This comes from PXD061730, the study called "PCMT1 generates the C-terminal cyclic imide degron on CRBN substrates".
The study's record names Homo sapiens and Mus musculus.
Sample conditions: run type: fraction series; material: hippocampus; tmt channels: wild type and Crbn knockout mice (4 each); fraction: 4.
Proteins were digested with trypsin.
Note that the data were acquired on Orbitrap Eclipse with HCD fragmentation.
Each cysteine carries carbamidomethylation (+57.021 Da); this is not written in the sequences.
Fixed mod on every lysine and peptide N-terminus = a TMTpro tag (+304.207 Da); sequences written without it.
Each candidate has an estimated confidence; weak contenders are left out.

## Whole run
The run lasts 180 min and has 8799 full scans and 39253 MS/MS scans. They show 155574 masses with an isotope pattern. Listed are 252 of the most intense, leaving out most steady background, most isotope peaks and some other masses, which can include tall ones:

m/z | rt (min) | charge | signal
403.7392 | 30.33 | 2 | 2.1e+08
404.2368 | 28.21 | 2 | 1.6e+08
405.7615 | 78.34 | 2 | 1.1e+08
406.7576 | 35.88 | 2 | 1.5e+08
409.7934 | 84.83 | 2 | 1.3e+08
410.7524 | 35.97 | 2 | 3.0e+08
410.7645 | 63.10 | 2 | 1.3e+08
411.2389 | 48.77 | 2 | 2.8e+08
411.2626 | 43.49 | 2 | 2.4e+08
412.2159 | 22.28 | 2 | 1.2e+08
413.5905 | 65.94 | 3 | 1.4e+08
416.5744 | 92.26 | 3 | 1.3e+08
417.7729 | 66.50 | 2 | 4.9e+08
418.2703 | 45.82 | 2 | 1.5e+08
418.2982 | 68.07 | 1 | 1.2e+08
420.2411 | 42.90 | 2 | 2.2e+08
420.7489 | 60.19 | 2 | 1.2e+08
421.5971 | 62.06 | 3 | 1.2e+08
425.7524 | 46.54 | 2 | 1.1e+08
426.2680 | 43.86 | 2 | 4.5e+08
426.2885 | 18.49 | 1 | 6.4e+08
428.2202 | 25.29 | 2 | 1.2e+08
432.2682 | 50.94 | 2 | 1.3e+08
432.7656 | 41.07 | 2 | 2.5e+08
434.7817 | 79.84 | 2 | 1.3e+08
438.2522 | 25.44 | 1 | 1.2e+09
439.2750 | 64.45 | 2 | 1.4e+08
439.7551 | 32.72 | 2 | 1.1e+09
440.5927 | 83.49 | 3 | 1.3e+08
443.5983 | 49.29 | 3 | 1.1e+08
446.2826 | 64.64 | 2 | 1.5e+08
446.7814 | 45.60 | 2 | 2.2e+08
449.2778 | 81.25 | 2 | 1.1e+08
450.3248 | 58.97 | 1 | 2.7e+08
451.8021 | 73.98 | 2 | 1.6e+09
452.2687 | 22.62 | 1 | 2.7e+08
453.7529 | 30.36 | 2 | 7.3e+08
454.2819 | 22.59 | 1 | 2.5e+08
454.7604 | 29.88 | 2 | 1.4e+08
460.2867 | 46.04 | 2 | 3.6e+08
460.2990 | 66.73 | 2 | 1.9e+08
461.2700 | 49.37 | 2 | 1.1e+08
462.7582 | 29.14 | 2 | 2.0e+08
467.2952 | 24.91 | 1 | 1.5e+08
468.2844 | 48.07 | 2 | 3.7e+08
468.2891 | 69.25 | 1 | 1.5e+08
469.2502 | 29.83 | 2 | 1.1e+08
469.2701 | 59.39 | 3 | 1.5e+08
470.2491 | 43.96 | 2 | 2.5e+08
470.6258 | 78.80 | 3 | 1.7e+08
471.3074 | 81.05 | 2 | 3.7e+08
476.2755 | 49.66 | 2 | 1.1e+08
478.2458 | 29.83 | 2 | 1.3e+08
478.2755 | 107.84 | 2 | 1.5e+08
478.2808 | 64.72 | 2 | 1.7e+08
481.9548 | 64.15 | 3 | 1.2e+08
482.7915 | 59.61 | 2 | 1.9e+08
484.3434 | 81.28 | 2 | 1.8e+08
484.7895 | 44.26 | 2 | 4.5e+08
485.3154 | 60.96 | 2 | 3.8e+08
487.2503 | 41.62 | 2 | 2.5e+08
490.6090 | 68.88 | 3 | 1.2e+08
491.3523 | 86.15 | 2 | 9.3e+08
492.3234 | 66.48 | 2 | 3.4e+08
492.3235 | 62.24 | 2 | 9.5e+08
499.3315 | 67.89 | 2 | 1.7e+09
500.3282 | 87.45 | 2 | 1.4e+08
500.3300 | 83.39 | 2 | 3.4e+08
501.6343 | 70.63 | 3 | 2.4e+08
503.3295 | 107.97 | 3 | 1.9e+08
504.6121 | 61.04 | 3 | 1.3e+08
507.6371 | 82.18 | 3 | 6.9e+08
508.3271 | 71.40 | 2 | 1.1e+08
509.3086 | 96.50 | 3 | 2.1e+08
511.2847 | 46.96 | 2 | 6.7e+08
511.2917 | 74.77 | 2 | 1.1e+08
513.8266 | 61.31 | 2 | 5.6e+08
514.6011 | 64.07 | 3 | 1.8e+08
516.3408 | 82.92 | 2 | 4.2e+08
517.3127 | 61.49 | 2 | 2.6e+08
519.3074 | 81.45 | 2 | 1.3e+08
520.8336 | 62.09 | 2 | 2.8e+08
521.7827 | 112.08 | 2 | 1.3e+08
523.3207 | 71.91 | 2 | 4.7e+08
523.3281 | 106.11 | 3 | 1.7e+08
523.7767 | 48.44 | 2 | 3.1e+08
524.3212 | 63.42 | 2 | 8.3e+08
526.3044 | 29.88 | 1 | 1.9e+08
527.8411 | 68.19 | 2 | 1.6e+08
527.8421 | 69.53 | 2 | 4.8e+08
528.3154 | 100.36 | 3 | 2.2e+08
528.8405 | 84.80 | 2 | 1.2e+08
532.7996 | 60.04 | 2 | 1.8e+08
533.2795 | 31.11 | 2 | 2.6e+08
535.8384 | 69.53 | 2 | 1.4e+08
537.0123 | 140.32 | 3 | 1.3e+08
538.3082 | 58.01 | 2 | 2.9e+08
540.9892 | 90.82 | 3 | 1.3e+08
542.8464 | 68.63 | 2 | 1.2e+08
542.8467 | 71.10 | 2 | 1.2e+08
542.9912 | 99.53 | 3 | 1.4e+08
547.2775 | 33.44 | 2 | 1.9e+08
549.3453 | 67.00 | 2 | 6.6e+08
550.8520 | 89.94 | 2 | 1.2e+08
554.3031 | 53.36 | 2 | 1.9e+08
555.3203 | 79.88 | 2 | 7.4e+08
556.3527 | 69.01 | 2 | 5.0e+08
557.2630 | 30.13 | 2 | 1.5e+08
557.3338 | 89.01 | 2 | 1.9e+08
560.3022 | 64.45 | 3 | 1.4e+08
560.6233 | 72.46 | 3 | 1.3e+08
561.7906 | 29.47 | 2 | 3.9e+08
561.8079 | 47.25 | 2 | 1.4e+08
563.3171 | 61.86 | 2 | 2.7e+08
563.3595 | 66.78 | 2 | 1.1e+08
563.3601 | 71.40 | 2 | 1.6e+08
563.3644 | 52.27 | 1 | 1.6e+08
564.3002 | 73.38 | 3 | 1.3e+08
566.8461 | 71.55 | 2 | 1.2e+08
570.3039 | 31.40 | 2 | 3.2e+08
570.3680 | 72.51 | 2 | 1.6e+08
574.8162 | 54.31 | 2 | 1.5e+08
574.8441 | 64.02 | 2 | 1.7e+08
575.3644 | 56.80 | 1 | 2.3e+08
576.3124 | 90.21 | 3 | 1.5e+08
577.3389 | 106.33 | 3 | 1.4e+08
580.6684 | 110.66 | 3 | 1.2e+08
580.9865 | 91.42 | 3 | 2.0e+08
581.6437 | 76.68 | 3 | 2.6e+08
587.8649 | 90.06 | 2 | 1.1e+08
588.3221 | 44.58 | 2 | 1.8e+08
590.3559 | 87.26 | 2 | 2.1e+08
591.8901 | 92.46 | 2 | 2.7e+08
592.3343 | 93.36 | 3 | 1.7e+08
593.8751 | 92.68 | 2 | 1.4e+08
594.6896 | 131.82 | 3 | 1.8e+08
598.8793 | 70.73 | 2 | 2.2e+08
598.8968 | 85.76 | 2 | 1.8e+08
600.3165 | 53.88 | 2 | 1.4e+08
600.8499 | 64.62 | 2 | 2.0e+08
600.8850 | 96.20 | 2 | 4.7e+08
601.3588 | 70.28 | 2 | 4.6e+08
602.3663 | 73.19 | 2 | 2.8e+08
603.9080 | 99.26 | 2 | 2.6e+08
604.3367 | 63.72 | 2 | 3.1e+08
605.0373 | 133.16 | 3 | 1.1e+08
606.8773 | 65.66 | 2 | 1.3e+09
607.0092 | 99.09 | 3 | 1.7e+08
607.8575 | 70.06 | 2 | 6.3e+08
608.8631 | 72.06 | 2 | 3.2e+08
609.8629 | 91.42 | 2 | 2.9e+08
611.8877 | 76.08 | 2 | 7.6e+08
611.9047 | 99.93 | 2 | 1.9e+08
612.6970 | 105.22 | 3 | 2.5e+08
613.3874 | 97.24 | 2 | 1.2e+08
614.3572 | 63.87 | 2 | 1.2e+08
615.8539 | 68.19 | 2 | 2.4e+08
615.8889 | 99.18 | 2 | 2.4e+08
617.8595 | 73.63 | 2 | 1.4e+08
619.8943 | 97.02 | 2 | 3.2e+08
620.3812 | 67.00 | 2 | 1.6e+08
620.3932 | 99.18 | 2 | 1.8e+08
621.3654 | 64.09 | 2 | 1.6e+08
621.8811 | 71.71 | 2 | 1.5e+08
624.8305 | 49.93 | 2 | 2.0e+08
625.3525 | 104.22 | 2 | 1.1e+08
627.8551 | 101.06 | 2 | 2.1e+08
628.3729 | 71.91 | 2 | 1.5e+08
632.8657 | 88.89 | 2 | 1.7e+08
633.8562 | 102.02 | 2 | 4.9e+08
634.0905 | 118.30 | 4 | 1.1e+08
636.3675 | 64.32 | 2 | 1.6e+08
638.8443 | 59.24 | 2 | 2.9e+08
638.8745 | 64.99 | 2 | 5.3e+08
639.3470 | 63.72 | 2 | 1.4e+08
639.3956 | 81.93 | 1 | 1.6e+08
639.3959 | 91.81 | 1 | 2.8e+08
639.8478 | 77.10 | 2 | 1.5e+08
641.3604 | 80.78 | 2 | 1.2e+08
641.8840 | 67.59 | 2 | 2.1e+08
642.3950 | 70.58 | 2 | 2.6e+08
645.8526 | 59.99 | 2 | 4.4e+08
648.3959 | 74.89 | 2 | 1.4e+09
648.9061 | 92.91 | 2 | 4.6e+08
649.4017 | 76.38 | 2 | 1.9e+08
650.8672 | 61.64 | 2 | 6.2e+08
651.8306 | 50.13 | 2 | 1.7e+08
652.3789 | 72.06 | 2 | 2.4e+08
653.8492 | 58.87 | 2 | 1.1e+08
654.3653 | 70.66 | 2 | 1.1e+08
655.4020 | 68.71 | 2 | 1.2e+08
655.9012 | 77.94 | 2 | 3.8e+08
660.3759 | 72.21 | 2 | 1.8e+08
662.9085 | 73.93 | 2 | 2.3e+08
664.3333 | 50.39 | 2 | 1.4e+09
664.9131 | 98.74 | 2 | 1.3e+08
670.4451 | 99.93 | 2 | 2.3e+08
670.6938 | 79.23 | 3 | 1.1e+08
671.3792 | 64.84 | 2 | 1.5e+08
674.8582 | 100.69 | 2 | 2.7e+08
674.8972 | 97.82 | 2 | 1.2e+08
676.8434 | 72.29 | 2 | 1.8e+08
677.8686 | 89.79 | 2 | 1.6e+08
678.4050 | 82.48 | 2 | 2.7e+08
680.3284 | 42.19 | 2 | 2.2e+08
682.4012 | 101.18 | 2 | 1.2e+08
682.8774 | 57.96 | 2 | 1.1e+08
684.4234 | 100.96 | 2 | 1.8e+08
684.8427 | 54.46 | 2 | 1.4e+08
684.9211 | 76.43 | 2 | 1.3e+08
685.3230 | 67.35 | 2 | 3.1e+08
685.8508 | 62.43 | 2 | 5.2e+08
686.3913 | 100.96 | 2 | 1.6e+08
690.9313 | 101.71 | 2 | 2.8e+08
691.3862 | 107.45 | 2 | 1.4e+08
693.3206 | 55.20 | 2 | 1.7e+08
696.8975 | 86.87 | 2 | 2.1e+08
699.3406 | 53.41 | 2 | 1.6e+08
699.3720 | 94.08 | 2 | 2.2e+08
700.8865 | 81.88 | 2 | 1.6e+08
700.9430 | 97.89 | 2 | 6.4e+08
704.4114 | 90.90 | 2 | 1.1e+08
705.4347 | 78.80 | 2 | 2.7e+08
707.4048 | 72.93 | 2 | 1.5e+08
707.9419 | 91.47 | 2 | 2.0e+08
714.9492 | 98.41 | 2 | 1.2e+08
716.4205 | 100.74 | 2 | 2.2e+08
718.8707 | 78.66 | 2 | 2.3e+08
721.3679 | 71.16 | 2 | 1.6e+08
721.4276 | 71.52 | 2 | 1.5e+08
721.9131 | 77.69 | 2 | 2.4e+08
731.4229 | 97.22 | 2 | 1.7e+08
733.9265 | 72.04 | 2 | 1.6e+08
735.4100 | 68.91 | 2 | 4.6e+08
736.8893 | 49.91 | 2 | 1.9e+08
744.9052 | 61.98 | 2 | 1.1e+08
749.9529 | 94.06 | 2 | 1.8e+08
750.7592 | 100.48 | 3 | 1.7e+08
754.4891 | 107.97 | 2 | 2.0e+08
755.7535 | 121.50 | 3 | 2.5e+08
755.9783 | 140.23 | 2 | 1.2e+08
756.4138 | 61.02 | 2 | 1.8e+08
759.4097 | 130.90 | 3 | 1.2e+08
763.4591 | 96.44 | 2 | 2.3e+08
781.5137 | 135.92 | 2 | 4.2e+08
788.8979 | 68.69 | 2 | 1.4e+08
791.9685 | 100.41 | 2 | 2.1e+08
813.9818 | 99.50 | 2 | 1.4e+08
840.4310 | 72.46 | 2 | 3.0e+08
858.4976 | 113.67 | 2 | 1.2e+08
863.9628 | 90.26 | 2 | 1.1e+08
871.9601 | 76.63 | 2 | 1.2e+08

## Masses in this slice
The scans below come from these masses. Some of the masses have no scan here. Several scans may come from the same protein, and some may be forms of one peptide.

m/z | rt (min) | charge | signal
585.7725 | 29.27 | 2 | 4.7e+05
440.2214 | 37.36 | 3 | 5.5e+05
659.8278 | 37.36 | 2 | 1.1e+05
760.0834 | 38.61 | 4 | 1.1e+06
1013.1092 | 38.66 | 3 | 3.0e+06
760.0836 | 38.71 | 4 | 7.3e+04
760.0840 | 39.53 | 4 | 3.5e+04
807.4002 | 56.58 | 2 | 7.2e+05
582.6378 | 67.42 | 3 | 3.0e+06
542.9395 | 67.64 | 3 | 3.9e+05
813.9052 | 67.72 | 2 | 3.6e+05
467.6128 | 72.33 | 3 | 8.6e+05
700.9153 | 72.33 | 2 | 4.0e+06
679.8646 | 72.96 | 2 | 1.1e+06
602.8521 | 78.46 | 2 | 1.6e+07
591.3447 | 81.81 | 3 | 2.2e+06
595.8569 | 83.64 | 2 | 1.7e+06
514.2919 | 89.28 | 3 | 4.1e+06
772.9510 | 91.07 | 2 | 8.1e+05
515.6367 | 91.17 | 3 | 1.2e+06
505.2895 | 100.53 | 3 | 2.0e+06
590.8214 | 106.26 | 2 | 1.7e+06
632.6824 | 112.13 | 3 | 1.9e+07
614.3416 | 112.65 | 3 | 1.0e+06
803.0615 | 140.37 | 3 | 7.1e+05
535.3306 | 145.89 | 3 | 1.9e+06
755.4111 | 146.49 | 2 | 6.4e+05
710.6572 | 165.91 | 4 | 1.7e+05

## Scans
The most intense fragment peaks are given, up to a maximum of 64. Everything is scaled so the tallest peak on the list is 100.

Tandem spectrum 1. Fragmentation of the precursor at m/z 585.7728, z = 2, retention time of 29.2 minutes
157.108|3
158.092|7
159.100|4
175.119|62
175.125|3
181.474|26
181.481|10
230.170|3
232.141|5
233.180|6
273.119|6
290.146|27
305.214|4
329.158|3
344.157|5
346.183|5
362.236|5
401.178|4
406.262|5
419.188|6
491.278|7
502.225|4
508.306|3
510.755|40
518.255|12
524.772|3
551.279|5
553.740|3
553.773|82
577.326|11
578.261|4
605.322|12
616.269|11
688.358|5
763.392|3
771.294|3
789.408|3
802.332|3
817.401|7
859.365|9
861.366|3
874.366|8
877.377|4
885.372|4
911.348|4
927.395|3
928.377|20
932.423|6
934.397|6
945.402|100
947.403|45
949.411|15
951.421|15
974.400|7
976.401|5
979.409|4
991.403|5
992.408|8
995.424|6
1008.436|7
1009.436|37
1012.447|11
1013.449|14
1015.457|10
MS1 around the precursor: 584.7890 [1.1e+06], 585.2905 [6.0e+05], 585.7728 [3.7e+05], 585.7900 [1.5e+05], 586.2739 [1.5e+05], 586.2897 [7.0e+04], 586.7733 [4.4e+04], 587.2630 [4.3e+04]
Identified fragments: {"175.119": "y1 +R", "290.146": "y2 +D", "419.188": "y3 +E", "362.236": "b1 +G", "491.278": "b2 +E", "605.322": "b3 +N", "157.108": "y1-18", "158.092": "y1-17", "273.119": "y2-17", "401.178": "y3-18", "502.225": "y4-64", "616.269": "y5-64", "688.358": "b4-64", "817.401": "b5-64", "932.423": "b6-64", "577.326": "a3", "553.773": "precursor-64^2", "305.214": "intact tag"}
Candidate peptides:
  GENM[+15.9949]EDR 0.98
Protein: Hepatoma-derived growth factor-related protein 2 (Hdgfl2, Q3UMU9)

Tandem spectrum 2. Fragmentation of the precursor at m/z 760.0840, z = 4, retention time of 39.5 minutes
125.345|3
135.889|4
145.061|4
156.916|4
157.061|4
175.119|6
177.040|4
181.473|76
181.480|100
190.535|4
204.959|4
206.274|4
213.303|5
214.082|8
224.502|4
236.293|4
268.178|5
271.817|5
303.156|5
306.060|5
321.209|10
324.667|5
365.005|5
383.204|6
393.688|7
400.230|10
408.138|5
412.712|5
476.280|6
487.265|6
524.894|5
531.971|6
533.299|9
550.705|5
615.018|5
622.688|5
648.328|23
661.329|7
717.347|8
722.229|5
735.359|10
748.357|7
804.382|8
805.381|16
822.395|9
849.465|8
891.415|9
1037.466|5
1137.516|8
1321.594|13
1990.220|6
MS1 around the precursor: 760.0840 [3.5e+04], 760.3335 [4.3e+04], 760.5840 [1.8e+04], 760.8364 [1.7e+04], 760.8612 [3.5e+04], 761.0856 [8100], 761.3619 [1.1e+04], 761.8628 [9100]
Identified fragments: {"175.119": "y1 +R", "400.230": "y4 +PGA", "487.265": "y5 +S", "661.329": "y7 +SS", "748.357": "y8 +S", "805.381": "y9 +G", "1137.516": "y13", "1321.594": "y15 +PS", "476.280": "b3 +GGG", "533.299": "b4 +G", "648.328": "b5 +N[+0.9840]", "735.359": "b6 +S", "822.395": "b7 +S", "383.204": "y4-17", "717.347": "b6-18", "804.382": "b7-18", "891.415": "b8-18"}
Candidate peptides:
  GGGGN[+0.9840]SSSSGSGSGSGSGSPSTGSSGSSSSPGAR 0.90
Protein: Aspartyl/asparaginyl beta-hydroxylase (Asph, Q8BSY0)

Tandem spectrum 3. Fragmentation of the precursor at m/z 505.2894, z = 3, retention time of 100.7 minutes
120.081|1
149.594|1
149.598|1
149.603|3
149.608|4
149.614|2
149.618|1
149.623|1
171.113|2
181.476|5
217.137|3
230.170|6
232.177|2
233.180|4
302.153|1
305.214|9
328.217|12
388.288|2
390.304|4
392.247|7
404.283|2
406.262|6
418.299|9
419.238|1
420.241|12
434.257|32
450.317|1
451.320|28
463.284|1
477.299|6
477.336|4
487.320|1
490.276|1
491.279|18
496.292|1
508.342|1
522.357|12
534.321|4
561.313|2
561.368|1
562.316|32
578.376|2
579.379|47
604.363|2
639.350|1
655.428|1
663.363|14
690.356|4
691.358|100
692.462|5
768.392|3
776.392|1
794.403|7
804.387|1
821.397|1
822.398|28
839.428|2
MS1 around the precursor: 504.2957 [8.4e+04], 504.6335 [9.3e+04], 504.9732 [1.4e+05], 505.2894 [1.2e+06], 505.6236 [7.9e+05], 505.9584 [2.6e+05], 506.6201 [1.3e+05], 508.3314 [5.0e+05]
Identified fragments: {"451.320": "y1 +K", "522.357": "y2 +A", "579.379": "y3 +G", "692.462": "y4 +L", "420.241": "b1 +D", "491.279": "b2 +A", "562.316": "b3 +A", "691.358": "b4 +E", "822.398": "b5 +M", "561.368": "y3-18", "804.387": "b5-18", "392.247": "a1", "463.284": "a2", "534.321": "a3", "663.363": "a4", "794.403": "a5", "171.113": "int(LG)", "302.153": "int(MLG)", "305.214": "intact tag"}
Candidate peptides:
  DAAEMLGAK 0.99
Protein: Kinesin-like protein KIF3B (Kif3b, Q61771)

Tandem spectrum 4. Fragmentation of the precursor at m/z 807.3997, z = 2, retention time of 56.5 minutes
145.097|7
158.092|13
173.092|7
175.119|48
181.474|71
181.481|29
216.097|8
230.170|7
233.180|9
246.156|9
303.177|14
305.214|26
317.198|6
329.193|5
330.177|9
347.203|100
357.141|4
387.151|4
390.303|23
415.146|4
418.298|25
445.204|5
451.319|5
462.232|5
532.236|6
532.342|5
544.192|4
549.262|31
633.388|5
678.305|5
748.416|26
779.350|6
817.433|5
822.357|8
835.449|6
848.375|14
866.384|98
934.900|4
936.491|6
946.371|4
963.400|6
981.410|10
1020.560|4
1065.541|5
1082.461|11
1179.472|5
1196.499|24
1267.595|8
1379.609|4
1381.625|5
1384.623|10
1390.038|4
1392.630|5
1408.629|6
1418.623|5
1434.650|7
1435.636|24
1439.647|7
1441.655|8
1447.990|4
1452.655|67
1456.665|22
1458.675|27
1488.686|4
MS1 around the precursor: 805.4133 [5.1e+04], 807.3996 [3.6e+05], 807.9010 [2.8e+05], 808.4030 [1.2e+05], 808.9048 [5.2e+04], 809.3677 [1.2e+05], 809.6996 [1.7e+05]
Identified fragments: {"175.119": "y1 +R", "246.156": "y2 +A", "347.203": "y3 +T", "462.232": "y4 +D", "549.262": "y5 +S", "678.305": "y6 +E", "779.350": "y7 +T", "866.384": "y8 +S", "981.410": "y9 +D", "1082.461": "y10 +T", "1196.499": "y11 +N", "418.298": "b1 +I", "532.342": "b2 +N", "633.388": "b3 +T", "748.416": "b4 +D", "835.449": "b5 +S", "936.491": "b6 +T", "1065.541": "b7 +E", "1267.595": "b9 +SD", "158.092": "y1-17", "329.193": "y3-18", "330.177": "y3-17", "445.204": "y4-17", "532.236": "y5-17", "848.375": "y8-18", "963.400": "y9-18", "1179.472": "y11-17", "817.433": "b5-18", "390.303": "a1", "145.097": "int(TA-28)", "173.092": "int(TA)", "216.097": "int(NT)", "305.214": "intact tag"}
Candidate peptides:
  INTDSTESDTAR 0.99
Protein: Cytosolic carboxypeptidase 1 (Agtpbp1, Q641K1)

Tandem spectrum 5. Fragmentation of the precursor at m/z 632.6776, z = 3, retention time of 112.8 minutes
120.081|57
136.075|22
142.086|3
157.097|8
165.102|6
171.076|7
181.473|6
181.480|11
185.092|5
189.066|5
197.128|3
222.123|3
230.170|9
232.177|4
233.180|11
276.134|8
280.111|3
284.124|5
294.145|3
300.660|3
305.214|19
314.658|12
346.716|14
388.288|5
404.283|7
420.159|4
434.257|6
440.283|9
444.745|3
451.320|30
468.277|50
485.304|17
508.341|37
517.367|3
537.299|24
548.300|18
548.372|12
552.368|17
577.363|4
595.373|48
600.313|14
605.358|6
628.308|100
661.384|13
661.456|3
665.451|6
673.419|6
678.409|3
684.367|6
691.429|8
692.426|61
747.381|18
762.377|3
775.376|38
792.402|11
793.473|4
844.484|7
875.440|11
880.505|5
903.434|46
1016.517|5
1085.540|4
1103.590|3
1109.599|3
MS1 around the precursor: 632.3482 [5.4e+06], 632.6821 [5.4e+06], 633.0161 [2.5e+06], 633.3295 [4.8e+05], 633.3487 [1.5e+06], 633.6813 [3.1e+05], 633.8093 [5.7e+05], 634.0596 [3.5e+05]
Identified fragments: {"451.320": "y1 +K", "508.341": "y2 +G", "595.373": "y3 +S", "692.426": "y4 +P", "346.716": "y4^2", "793.473": "y5 +T", "880.505": "y6 +S", "468.277": "b1 +Y", "628.308": "b2 +C", "775.376": "b3 +F", "903.434": "b4 +Q", "1016.517": "b5 +I", "577.363": "y3-18", "1085.540": "b6-18", "440.283": "a1", "600.313": "a2", "747.381": "a3", "875.440": "a4", "157.097": "int(PS-28)", "185.092": "int(PS)", "276.134": "int(FQ)", "120.081": "imm(F)", "136.075": "imm(Y)", "305.214": "intact tag"}
Candidate peptides:
  YCFQISTPSGK 0.99
Protein: DCC-interacting protein 13-beta (Appl2, Q8K3G9)

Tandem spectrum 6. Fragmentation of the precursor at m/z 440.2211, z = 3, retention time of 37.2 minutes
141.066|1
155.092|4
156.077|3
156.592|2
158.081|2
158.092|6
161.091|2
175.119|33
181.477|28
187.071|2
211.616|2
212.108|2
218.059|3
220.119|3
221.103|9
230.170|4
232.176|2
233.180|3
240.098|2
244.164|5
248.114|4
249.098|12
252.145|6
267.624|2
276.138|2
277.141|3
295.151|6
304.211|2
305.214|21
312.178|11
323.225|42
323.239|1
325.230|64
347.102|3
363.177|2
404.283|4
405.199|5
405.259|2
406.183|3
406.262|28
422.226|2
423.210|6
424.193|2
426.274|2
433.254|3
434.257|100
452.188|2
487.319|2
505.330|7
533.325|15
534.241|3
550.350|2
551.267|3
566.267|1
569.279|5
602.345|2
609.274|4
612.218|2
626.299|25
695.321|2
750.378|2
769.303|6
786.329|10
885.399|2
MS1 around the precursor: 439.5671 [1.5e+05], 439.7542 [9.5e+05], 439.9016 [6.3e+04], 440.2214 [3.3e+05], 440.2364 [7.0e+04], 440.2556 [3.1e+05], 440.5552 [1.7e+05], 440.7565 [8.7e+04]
Identified fragments: {"175.119": "y1 +R", "312.178": "y2 +H", "156.592": "y2^2", "569.279": "y4 +EQ", "626.299": "y5 +G", "786.329": "y6 +C", "885.399": "y7 +V", "434.257": "b1 +E", "533.325": "b2 +V", "750.378": "b4 +CG", "158.092": "y1-17", "295.151": "y2-17", "422.226": "y3-18", "423.210": "y3-17", "212.108": "y3-17^2", "551.267": "y4-18", "276.138": "y4-18^2", "609.274": "y5-17", "769.303": "y6-17", "406.262": "a1", "505.330": "a2", "187.071": "int(GE)", "218.059": "int(CG)", "347.102": "int(CGE)", "452.188": "int(GEQH)", "305.214": "intact tag"}
Candidate peptides:
  EVCGEQHR 0.99
Protein: Isoform 2 of Formin-like protein 1 (Fmnl1, Q9JL26-2) (or a close relative)

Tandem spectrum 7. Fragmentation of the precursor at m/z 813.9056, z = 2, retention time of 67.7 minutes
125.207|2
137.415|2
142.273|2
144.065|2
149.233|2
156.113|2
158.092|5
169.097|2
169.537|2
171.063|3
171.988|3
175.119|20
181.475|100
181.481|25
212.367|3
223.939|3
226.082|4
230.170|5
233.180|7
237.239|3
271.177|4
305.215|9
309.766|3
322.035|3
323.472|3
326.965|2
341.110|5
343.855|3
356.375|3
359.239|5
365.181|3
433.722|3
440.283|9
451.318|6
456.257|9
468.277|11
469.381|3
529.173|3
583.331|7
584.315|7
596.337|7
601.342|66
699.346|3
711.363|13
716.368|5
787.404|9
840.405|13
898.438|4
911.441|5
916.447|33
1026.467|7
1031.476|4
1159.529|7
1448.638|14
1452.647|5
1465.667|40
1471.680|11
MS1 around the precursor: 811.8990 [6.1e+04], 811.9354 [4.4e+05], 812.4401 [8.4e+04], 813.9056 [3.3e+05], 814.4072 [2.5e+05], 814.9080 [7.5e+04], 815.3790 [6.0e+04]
Identified fragments: {"175.119": "y1 +R", "359.239": "y3 +AL", "601.342": "y5 +QN", "716.368": "y6 +D", "787.404": "y7 +A", "916.447": "y8 +E", "1031.476": "y9 +D", "1159.529": "y10 +Q", "468.277": "b1 +Y", "596.337": "b2 +Q", "711.363": "b3 +D", "840.405": "b4 +E", "911.441": "b5 +A", "1026.467": "b6 +D", "158.092": "y1-17", "271.177": "y2-17", "456.257": "y4-17", "584.315": "y5-17", "699.346": "y6-17", "898.438": "y8-18", "440.283": "a1", "305.215": "intact tag"}
Candidate peptides:
  YQDEADQNALR 0.99
Protein: General transcription factor 3C polypeptide 1 (Gtf3c1, Q8K284)

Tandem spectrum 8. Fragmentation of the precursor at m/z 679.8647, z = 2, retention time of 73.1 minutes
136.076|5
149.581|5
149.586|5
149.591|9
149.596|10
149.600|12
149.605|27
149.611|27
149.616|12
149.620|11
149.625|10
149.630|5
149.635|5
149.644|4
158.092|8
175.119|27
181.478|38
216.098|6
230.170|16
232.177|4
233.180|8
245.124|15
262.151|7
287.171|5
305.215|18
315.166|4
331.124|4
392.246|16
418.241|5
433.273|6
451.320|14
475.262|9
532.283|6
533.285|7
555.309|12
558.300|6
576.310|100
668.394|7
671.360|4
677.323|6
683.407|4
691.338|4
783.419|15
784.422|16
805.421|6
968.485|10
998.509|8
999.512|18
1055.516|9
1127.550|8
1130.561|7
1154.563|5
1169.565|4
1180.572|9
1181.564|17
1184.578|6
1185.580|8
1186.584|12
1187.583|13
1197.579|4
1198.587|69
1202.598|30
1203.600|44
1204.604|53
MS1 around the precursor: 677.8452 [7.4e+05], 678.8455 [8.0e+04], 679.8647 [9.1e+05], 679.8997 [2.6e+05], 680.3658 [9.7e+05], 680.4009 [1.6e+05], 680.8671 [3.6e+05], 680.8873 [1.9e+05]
Identified fragments: {"175.119": "y1 +R", "262.151": "y2 +S", "418.241": "y4 +GV", "475.262": "y5 +G", "576.310": "y6 +T", "691.338": "y7 +D", "392.246": "b1 +S", "555.309": "b2 +Y", "668.394": "b3 +L", "783.419": "b4 +D", "998.509": "b7 +TGG", "158.092": "y1-17", "245.124": "y2-17", "558.300": "y6-18", "216.098": "int(TGG)", "315.166": "int(TGGV)", "331.124": "int(DTGG)", "136.076": "imm(Y)", "305.215": "intact tag"}
Candidate peptides:
  SYLDTGGVSR 0.99
Protein: Isoform 2 of Formin-like protein 1 (Fmnl1, Q9JL26-2) (or a close relative)

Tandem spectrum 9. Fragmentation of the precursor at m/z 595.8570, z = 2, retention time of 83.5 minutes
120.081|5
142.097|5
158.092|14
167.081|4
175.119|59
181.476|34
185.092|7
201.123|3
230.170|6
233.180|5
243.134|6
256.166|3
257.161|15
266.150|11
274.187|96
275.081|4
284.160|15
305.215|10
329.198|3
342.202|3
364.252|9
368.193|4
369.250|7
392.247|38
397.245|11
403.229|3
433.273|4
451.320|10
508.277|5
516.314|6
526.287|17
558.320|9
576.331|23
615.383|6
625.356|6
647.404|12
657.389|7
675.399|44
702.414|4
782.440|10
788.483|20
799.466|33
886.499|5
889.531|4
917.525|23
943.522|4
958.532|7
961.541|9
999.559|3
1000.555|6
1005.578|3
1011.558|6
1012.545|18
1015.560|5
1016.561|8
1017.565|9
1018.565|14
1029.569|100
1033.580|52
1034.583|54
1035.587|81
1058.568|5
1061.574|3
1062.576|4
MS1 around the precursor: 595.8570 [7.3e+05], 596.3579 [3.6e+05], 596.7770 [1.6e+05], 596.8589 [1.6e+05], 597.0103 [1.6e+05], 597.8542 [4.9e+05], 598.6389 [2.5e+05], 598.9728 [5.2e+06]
Identified fragments: {"175.119": "y1 +R", "274.187": "y2 +V", "403.229": "y3 +E", "516.314": "y4 +L", "615.383": "y5 +V", "702.414": "y6 +S", "799.466": "y7 +P", "392.247": "b1 +S", "576.331": "b3 +PS", "675.399": "b4 +V", "788.483": "b5 +L", "917.525": "b6 +E", "158.092": "y1-17", "257.161": "y2-17", "782.440": "y7-17", "558.320": "b3-18", "657.389": "b4-18", "364.252": "a1", "647.404": "a4", "889.531": "a6", "167.081": "int(PS-18)", "185.092": "int(PS)", "243.134": "int(LE)", "266.150": "int(PSV-18)", "284.160": "int(PSV)", "342.202": "int(VLE)", "397.245": "int(PSVL)", "526.287": "int(PSVLE)", "625.356": "int(PSVLEV)", "305.215": "intact tag"}
Candidate peptides:
  SPSVLEVR 0.99
Protein: Rab-3A-interacting protein (Rab3ip, Q68EF0)

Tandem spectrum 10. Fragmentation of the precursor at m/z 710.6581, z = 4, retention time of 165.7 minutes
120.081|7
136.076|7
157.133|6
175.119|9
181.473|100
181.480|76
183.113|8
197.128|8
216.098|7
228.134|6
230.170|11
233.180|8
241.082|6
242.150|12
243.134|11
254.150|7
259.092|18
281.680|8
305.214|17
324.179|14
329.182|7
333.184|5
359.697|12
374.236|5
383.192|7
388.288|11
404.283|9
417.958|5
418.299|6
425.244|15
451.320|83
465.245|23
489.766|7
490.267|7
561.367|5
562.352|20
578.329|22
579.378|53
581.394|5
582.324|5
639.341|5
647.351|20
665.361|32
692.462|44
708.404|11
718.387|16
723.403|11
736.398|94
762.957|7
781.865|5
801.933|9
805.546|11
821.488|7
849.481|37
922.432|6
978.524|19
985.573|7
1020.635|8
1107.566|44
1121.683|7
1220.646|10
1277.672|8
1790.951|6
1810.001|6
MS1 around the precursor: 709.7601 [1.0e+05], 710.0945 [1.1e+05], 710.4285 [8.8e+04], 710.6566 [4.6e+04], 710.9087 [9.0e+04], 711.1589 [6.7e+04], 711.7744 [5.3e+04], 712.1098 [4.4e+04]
Identified fragments: {"451.320": "y1 +K", "579.378": "y2 +Q", "692.462": "y3 +L", "805.546": "y4 +I", "1020.635": "y6 +SQ", "1121.683": "y7 +T", "465.245": "b1 +C", "578.329": "b2 +L", "665.361": "b3 +S", "736.398": "b4 +A", "849.481": "b5 +L", "978.524": "b6 +E", "1107.566": "b7 +E", "1220.646": "b8 +L", "1277.672": "b9 +G", "561.367": "y2-18", "562.352": "y2-17", "281.680": "y2-17^2", "647.351": "b3-18", "718.387": "b4-18", "708.404": "a4", "821.488": "a5", "216.098": "int(SQ)", "228.134": "int(QV)", "241.082": "int(EE-18)", "242.150": "int(LQ)", "243.134": "int(LE)", "259.092": "int(EE)", "329.182": "int(QVT)", "305.214": "intact tag"}
Candidate peptides:
  CLSALEELGTLQVTSQILQK 0.99
Protein: Hepatoma-derived growth factor-related protein 2 (Hdgfl2, Q3UMU9)

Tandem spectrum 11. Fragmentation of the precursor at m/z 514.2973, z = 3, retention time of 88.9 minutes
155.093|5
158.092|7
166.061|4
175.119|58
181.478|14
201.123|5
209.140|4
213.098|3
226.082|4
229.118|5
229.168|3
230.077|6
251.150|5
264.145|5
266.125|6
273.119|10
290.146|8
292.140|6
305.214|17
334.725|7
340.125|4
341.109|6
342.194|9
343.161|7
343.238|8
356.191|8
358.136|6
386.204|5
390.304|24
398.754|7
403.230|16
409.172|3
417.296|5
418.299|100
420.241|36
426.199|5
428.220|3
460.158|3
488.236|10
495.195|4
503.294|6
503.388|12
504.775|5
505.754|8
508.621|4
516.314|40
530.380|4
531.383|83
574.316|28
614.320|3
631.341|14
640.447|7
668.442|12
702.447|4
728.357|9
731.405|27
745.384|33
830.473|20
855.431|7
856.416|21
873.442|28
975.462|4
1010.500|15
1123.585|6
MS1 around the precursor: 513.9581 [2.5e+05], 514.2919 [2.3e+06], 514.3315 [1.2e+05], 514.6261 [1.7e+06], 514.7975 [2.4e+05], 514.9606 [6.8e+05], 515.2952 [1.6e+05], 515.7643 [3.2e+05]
Identified fragments: {"175.119": "y1 +R", "290.146": "y2 +D", "403.230": "y3 +I", "516.314": "y4 +I", "631.341": "y5 +D", "745.384": "y6 +N", "873.442": "y7 +Q", "1010.500": "y8 +H", "505.754": "y8^2", "1123.585": "y9 +I", "418.299": "b1 +L", "531.383": "b2 +I", "668.442": "b3 +H", "334.725": "b3^2", "398.754": "b4^2 +Q", "158.092": "y1-17", "273.119": "y2-17", "386.204": "y3-17", "614.320": "y5-17", "728.357": "y6-17", "855.431": "y7-18", "856.416": "y7-17", "428.220": "y7-18^2", "504.775": "b6-17^2", "390.304": "a1", "503.388": "a2", "640.447": "a3", "508.621": "precursor-17^3", "201.123": "int(DI-28)", "229.118": "int(DI)", "230.077": "int(ND)", "251.150": "int(IH)", "266.125": "int(HQ)", "343.161": "int(NDI)", "358.136": "int(QND)", "495.195": "int(HQND)", "305.214": "intact tag"}
Candidate peptides:
  LIHQNDIIDR 0.99
Protein: Cytosolic carboxypeptidase 1 (Agtpbp1, Q641K1)

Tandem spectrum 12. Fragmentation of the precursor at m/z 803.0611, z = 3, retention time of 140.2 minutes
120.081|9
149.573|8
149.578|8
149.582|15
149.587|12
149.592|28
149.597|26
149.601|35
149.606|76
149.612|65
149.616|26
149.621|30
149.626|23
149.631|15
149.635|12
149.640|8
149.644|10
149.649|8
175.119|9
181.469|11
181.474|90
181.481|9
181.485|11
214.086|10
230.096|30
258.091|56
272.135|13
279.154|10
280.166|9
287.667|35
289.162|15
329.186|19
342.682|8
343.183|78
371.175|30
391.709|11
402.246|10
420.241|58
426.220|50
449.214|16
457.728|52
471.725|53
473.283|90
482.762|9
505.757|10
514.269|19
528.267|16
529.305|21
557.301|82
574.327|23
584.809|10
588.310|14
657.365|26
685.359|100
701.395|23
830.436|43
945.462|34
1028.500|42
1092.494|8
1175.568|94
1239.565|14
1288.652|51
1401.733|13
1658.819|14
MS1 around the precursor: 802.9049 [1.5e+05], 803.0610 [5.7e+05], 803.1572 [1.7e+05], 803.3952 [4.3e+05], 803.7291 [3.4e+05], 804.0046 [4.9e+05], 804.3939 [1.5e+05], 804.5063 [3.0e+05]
Identified fragments: {"175.119": "y1 +R", "289.162": "y3 +GG", "402.246": "y4 +I", "473.283": "y5 +A", "588.310": "y6 +D", "701.395": "y7 +I", "830.436": "y8 +E", "945.462": "y9 +D", "1092.494": "y10 +M[+15.9949]", "1239.565": "y11 +F", "420.241": "b1 +D", "557.301": "b2 +H", "279.154": "b2^2", "685.359": "b3 +Q", "343.183": "b3^2", "391.709": "b4^2 +P", "471.725": "b5^2 +C", "528.267": "b6^2 +I", "584.809": "b7^2 +I", "272.135": "y3-17", "1028.500": "y10-64", "1175.568": "y11-64", "1288.652": "y12-64", "1401.733": "y13-64", "1658.819": "y15-64", "529.305": "a2", "657.365": "a3", "230.096": "int(PC-28)", "258.091": "int(PC)", "371.175": "int(PCI)", "120.081": "imm(F)"}
Candidate peptides:
  DHQPCIIFM[+15.9949]DEIDAIGGR 0.99
Protein: 26S proteasome regulatory subunit 10B (Psmc6, P62334)

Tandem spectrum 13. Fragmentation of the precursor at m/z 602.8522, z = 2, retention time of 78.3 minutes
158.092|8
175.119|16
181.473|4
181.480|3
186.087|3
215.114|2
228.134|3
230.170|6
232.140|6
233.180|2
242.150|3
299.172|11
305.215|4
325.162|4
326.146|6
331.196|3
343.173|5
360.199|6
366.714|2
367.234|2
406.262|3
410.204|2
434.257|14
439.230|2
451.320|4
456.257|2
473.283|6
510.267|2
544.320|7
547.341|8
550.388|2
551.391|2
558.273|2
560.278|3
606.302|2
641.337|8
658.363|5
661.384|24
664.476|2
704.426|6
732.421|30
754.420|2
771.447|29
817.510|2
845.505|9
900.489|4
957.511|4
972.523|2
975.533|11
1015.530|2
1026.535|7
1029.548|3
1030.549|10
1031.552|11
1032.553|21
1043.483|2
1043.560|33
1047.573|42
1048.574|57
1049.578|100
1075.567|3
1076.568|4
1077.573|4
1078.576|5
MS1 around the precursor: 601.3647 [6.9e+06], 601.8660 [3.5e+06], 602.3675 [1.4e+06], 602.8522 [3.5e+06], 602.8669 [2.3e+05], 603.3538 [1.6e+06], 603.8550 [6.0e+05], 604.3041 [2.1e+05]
Identified fragments: {"175.119": "y1 +R", "232.140": "y2 +G", "360.199": "y3 +Q", "473.283": "y4 +L", "544.320": "y5 +A", "658.363": "y6 +N", "771.447": "y7 +L", "434.257": "b1 +E", "547.341": "b2 +L", "661.384": "b3 +N", "732.421": "b4 +A", "845.505": "b5 +L", "158.092": "y1-17", "215.114": "y2-17", "343.173": "y3-17", "456.257": "y4-17", "641.337": "y6-17", "754.420": "y7-17", "406.262": "a1", "704.426": "a4", "817.510": "a5", "299.172": "int(LNA)", "305.215": "intact tag"}
Candidate peptides:
  ELNALQGR 0.99
Protein: Neuronal pentraxin receptor (Nptxr, Q99J85)

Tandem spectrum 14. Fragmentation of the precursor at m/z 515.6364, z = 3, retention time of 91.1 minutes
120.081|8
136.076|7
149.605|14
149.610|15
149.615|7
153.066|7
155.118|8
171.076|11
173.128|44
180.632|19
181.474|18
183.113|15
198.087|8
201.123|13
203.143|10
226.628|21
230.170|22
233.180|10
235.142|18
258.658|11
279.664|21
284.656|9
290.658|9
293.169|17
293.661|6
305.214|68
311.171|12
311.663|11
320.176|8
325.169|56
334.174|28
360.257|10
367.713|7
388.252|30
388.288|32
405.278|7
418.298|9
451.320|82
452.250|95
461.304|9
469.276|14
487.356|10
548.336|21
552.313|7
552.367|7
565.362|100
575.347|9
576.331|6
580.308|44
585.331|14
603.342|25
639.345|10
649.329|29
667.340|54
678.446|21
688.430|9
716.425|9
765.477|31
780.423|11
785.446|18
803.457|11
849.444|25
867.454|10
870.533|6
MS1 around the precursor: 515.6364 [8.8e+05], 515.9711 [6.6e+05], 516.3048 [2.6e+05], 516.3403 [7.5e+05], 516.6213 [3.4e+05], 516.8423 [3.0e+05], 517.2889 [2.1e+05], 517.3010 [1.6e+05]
Identified fragments: {"451.320": "y1 +K", "565.362": "y2 +N", "678.446": "y3 +L", "765.477": "y4 +S", "452.250": "b1 +M[+15.9949]", "580.308": "b2 +Q", "667.340": "b3 +S", "780.423": "b4 +L", "867.454": "b5 +S", "548.336": "y2-17", "603.342": "b3-64", "649.329": "b3-18", "716.425": "b4-64", "803.457": "b5-64", "849.444": "b5-18", "552.313": "a2", "639.345": "a3", "173.128": "int(SL-28)", "183.113": "int(SL-18)", "201.123": "int(SL)", "305.214": "intact tag"}
Candidate peptides:
  M[+15.9949]QSLSLNK 0.99
Protein: 28 kDa heat- and acid-stable phosphoprotein (Pdap1, Q3UHX2)

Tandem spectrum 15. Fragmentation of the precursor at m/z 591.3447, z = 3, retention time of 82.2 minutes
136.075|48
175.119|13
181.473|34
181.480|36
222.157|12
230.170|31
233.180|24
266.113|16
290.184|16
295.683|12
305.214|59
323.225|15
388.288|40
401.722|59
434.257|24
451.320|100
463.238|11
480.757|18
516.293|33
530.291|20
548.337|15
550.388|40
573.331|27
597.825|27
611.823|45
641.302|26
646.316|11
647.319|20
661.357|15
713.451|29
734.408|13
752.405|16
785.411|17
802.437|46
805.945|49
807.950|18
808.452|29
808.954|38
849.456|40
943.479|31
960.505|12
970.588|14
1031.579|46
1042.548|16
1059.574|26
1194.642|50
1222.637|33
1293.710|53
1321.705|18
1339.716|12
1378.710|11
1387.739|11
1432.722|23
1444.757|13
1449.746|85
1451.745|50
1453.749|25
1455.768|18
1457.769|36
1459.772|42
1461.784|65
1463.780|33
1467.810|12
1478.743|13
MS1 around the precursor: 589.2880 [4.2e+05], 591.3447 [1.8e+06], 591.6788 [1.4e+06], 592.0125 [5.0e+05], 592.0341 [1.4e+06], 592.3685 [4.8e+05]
Identified fragments: {"451.320": "y1 +K", "550.388": "y2 +V", "713.451": "y3 +Y", "970.588": "y6 +TGV", "434.257": "b1 +E", "295.683": "b2^2 +R", "802.437": "b4 +PD", "401.722": "b4^2", "960.505": "b6 +TG", "480.757": "b6^2", "1059.574": "b7 +V", "530.291": "b7^2", "1222.637": "b8 +Y", "611.823": "b8^2", "1321.705": "b9 +V", "661.357": "b9^2", "573.331": "b2-17", "785.411": "b4-17", "943.479": "b6-17", "1042.548": "b7-17", "1031.579": "a7", "1194.642": "a8", "1293.710": "a9", "136.075": "imm(Y)", "305.214": "intact tag"}
Candidate peptides:
  ERPDTGVYVK 0.99
Protein: Kinesin-like protein KIF3B (Kif3b, Q61771)

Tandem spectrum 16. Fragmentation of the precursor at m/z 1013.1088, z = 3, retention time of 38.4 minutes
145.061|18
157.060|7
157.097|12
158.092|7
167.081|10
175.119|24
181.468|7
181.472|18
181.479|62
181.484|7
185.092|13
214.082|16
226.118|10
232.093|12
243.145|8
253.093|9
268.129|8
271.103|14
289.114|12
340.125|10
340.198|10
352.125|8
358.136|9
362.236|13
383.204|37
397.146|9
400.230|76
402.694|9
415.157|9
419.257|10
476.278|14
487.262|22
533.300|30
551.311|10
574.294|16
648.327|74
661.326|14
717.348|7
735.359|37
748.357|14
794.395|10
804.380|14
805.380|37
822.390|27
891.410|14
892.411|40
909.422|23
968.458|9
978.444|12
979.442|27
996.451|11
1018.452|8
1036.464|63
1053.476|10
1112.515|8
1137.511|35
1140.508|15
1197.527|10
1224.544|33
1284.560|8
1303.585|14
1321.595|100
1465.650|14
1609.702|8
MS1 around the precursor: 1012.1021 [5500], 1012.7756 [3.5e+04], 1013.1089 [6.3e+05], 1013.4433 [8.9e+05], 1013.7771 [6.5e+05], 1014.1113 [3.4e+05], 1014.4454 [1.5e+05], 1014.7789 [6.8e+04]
Same neutral mass as scan 2, in a different charge state. The peaks in common include scan 2's y1, y4, y5, y7, y8, y9, y13 and y15.
Identified fragments: {"175.119": "y1 +R", "400.230": "y4 +PGA", "487.262": "y5 +S", "574.294": "y6 +S", "661.326": "y7 +S", "748.357": "y8 +S", "805.380": "y9 +G", "892.411": "y10 +S", "979.442": "y11 +S", "1036.464": "y12 +G", "1137.511": "y13 +T", "1224.544": "y14 +S", "1321.595": "y15 +P", "1465.650": "y17 +GS", "1609.702": "y19 +GS", "362.236": "b1 +G", "419.257": "b2 +G", "476.278": "b3 +G", "533.300": "b4 +G", "648.327": "b5 +N[+0.9840]", "735.359": "b6 +S", "822.390": "b7 +S", "909.422": "b8 +S", "996.451": "b9 +S", "1053.476": "b10 +G", "1140.508": "b11 +S", "1197.527": "b12 +G", "1284.560": "b13 +S", "158.092": "y1-17", "383.204": "y4-17", "1018.452": "y12-18", "1303.585": "y15-18", "717.348": "b6-18", "804.380": "b7-18", "891.410": "b8-18", "978.444": "b9-18", "794.395": "a7", "968.458": "a9", "1112.515": "a11", "145.061": "int(SG)", "157.097": "int(SP-28)", "167.081": "int(SP-18)", "185.092": "int(SP)", "214.082": "int(SSG-18)", "226.118": "int(PGA)", "232.093": "int(SSG)", "289.114": "int(SGSG)"}
Candidate peptides:
  GGGGN[+0.9840]SSSSGSGSGSGSGSPSTGSSGSSSSPGAR 0.99
Protein: Aspartyl/asparaginyl beta-hydroxylase (Asph, Q8BSY0)

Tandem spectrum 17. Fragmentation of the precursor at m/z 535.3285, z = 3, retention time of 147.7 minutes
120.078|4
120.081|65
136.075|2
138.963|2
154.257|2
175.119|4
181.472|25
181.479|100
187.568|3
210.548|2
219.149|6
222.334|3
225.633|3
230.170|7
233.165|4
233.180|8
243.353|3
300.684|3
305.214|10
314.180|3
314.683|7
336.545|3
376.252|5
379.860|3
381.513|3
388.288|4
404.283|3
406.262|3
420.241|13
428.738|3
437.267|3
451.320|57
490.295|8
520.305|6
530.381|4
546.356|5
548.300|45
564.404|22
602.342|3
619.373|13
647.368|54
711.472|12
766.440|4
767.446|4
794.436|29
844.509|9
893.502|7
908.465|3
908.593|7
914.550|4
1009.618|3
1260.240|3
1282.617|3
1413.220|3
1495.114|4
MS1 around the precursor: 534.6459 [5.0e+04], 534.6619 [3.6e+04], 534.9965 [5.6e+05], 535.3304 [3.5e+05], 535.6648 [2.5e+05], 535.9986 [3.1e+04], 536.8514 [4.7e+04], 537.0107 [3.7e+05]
Identified fragments: {"451.320": "y1 +K", "564.404": "y2 +L", "711.472": "y3 +F", "420.241": "b1 +D", "548.300": "b2 +Q", "647.368": "b3 +V", "794.436": "b4 +F", "893.502": "b5 +V", "520.305": "a2", "619.373": "a3", "766.440": "a4", "120.081": "imm(F)", "305.214": "intact tag"}
Candidate peptides:
  DQVFVFLK 0.99
Protein: General transcription factor 3C polypeptide 1 (Gtf3c1, Q8K284)

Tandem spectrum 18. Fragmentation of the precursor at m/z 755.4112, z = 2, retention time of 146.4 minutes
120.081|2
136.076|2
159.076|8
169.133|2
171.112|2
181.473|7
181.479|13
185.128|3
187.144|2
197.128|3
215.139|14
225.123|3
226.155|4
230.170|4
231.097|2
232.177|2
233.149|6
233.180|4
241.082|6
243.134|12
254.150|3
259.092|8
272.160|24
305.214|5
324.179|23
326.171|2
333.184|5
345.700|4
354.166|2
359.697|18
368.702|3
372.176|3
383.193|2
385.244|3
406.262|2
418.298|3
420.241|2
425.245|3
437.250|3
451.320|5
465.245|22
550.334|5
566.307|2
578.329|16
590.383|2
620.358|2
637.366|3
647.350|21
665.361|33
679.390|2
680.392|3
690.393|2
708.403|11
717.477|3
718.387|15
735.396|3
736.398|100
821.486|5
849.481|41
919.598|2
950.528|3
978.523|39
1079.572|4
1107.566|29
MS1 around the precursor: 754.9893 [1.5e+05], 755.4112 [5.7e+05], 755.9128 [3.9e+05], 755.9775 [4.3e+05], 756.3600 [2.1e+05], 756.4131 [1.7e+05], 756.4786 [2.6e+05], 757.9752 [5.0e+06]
Compared with scan 10, the neutral mass is about 1329.80 Da lighter. Shared peaks include scan 10's b1, b2, b3, b4, b5, b6 and b7.
Identified fragments: {"233.149": "y2 +TL", "465.245": "b1 +C", "578.329": "b2 +L", "665.361": "b3 +S", "736.398": "b4 +A", "849.481": "b5 +L", "978.523": "b6 +E", "1107.566": "b7 +E", "215.139": "y2-18", "272.160": "y3-18", "385.244": "y4-18", "647.350": "b3-18", "718.387": "b4-18", "437.250": "a1", "550.334": "a2", "637.366": "a3", "708.403": "a4", "821.486": "a5", "950.528": "a6", "1079.572": "a7", "159.076": "int(SA)", "171.112": "int(LG)", "185.128": "int(AL)", "225.123": "int(LE-18)", "231.097": "int(EE-28)", "241.082": "int(EE-18)", "243.134": "int(LE)", "259.092": "int(EE)", "354.166": "int(LEE-18)", "372.176": "int(LEE)", "305.214": "intact tag"}
Candidate peptides:
  CLSALEELGTL 0.99
Protein: Hepatoma-derived growth factor-related protein 2 (Hdgfl2, Q3UMU9)

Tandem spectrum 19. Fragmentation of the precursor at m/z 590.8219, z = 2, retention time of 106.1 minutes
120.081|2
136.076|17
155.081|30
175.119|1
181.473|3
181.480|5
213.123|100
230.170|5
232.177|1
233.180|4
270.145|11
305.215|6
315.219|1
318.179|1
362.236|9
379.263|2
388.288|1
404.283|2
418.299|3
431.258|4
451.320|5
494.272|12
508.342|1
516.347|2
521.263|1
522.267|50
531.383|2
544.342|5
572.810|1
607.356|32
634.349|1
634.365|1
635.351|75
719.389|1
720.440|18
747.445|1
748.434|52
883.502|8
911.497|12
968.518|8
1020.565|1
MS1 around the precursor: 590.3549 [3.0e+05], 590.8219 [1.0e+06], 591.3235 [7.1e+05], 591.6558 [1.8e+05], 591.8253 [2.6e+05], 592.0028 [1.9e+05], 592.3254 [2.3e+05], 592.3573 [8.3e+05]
Identified fragments: {"213.123": "y2 +PP", "270.145": "y3 +G", "362.236": "b1 +G", "522.267": "b2 +C", "635.351": "b3 +L", "748.434": "b4 +L", "911.497": "b5 +Y", "968.518": "b6 +G", "494.272": "a2", "607.356": "a3", "720.440": "a4", "883.502": "a5", "155.081": "int(GP)", "136.076": "imm(Y)", "305.215": "intact tag"}
Candidate peptides:
  GCLLYGPP 0.98
Protein: 26S proteasome regulatory subunit 10B (Psmc6, P62334)

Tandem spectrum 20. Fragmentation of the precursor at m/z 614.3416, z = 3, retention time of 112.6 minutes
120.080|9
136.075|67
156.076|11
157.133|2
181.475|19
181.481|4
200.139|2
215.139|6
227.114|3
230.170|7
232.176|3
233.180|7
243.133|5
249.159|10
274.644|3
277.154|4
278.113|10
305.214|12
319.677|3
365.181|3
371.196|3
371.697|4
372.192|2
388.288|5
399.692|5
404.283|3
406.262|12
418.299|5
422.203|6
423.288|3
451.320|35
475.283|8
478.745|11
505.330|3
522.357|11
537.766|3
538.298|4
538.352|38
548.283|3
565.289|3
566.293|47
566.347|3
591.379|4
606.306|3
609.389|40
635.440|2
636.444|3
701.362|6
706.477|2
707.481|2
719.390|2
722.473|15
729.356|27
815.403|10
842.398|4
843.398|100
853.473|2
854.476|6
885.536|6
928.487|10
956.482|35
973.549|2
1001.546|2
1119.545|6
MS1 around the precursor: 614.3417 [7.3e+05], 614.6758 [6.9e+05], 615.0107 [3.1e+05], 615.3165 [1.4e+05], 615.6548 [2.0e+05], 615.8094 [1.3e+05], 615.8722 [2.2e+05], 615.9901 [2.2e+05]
Identified fragments: {"451.320": "y1 +K", "538.352": "y2 +S", "609.389": "y3 +A", "722.473": "y4 +L", "885.536": "y5 +Y", "406.262": "b1 +T", "566.293": "b2 +C", "729.356": "b3 +Y", "843.398": "b4 +N", "956.482": "b5 +I", "1119.545": "b6 +Y", "591.379": "y3-18", "548.283": "b2-18", "538.298": "a2", "701.362": "a3", "815.403": "a4", "928.487": "a5", "249.159": "int(IY-28)", "277.154": "int(IY)", "278.113": "int(YN)", "136.075": "imm(Y)", "305.214": "intact tag"}
Candidate peptides:
  TCYNIYLASK 0.99
Protein: Brefeldin A-inhibited guanine nucleotide-exchange protein 1 (Arfgef1, G3X9K3) (or a close relative)

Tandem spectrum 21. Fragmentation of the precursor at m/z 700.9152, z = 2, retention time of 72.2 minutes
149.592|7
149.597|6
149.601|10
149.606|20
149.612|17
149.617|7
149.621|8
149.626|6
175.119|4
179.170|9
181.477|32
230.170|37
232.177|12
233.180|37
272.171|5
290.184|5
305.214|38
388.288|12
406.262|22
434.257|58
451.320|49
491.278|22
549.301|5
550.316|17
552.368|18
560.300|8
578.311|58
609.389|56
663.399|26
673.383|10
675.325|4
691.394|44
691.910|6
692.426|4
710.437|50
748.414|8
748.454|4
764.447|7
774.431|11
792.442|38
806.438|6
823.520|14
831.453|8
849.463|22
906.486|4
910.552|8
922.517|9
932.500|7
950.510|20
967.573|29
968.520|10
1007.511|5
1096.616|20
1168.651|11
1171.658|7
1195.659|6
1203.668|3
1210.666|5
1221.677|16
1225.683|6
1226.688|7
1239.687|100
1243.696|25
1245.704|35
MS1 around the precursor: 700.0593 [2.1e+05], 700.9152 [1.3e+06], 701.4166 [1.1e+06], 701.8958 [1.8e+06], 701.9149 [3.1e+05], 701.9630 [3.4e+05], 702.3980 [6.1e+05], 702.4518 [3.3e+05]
Identified fragments: {"451.320": "y1 +K", "552.368": "y2 +T", "609.389": "y3 +G", "710.437": "y4 +T", "823.520": "y5 +L", "910.552": "y6 +S", "967.573": "y7 +G", "434.257": "b1 +E", "491.278": "b2 +G", "578.311": "b3 +S", "691.394": "b4 +L", "792.442": "b5 +T", "849.463": "b6 +G", "950.510": "b7 +T", "692.426": "y4-18", "560.300": "b3-18", "673.383": "b4-18", "774.431": "b5-18", "831.453": "b6-18", "932.500": "b7-18", "406.262": "a1", "550.316": "a3", "663.399": "a4", "764.447": "a5", "922.517": "a7", "691.910": "precursor-18^2", "305.214": "intact tag"}
Candidate peptides:
  EGSLTGTK 0.99
Protein: Brefeldin A-inhibited guanine nucleotide-exchange protein 1 (Arfgef1, G3X9K3)

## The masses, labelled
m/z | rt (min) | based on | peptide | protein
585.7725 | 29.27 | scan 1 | GENM[+15.9949]EDR | Hdgfl2
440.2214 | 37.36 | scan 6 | EVCGEQHR | Fmnl1 (or a close relative)
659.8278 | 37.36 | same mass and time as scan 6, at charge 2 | EVCGEQHR | Fmnl1 (or a close relative)
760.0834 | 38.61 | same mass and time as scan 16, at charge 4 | GGGGN[+0.9840]SSSSGSGSGSGSGSPSTGSSGSSSSPGAR | Asph
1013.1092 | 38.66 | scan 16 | GGGGN[+0.9840]SSSSGSGSGSGSGSPSTGSSGSSSSPGAR | Asph
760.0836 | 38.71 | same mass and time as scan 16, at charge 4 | GGGGN[+0.9840]SSSSGSGSGSGSGSPSTGSSGSSSSPGAR | Asph
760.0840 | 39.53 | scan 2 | GGGGN[+0.9840]SSSSGSGSGSGSGSPSTGSSGSSSSPGAR | Asph
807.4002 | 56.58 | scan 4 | INTDSTESDTAR | Agtpbp1
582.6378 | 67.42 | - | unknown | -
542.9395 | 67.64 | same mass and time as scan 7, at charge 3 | YQDEADQNALR | Gtf3c1
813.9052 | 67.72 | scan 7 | YQDEADQNALR | Gtf3c1
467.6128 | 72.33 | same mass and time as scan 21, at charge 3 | EGSLTGTK | Arfgef1
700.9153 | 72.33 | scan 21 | EGSLTGTK | Arfgef1
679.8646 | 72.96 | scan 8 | SYLDTGGVSR | Fmnl1 (or a close relative)
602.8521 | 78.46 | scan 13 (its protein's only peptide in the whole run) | ELNALQGR | Nptxr (rests on one peptide)
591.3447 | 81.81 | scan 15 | ERPDTGVYVK | Kif3b
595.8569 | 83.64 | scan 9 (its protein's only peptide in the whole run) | SPSVLEVR | Rab3ip (rests on one peptide)
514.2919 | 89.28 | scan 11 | LIHQNDIIDR | Agtpbp1
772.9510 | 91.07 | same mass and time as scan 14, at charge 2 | M[+15.9949]QSLSLNK | Pdap1
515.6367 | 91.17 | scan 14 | M[+15.9949]QSLSLNK | Pdap1
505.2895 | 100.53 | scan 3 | DAAEMLGAK | Kif3b
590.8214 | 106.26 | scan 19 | GCLLYGPP | Psmc6
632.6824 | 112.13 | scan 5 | YCFQISTPSGK | Appl2
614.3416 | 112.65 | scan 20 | TCYNIYLASK | Arfgef1 (or a close relative)
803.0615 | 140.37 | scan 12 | DHQPCIIFM[+15.9949]DEIDAIGGR | Psmc6
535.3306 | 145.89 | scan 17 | DQVFVFLK | Gtf3c1
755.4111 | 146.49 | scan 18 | CLSALEELGTL | Hdgfl2
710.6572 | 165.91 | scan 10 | CLSALEELGTLQVTSQILQK | Hdgfl2

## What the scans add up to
- Scans 1, 10 and 18: 3 peptides of Hepatoma-derived growth factor-related protein 2 (Hdgfl2, Q3UMU9). These scans cover residues 492-511 and 606-612 of its 669 residues.
- Scans 3 and 15: 2 peptides of Kinesin-like protein KIF3B (Kif3b, Q61771). These scans cover residues 168-177 and 458-466 of its 747 residues.
- Scans 4 and 11: 2 peptides of Cytosolic carboxypeptidase 1 (Agtpbp1, Q641K1). These scans cover residues 28-39 and 674-683 of its 1218 residues.
- Scans 6 and 8: 2 peptides of Isoform 2 of Formin-like protein 1 (Fmnl1, Q9JL26-2). These scans cover residues 63-72 and 271-278 of its 1064 residues. Each could also come from a close relative.
- Scans 7 and 17: 2 peptides of General transcription factor 3C polypeptide 1 (Gtf3c1, Q8K284). These scans cover residues 986-993 and 1240-1250 of its 2101 residues.
- Scans 12 and 19: 2 peptides of 26S proteasome regulatory subunit 10B (Psmc6, P62334). These scans cover residues 169-176 and 224-241 of its 389 residues.
- Scans 20 and 21: 2 peptides of Brefeldin A-inhibited guanine nucleotide-exchange protein 1 (Arfgef1, G3X9K3). These scans cover residues 177-186 and 1074-1081 of its 1846 residues. 1 of the peptides could also come from a close relative.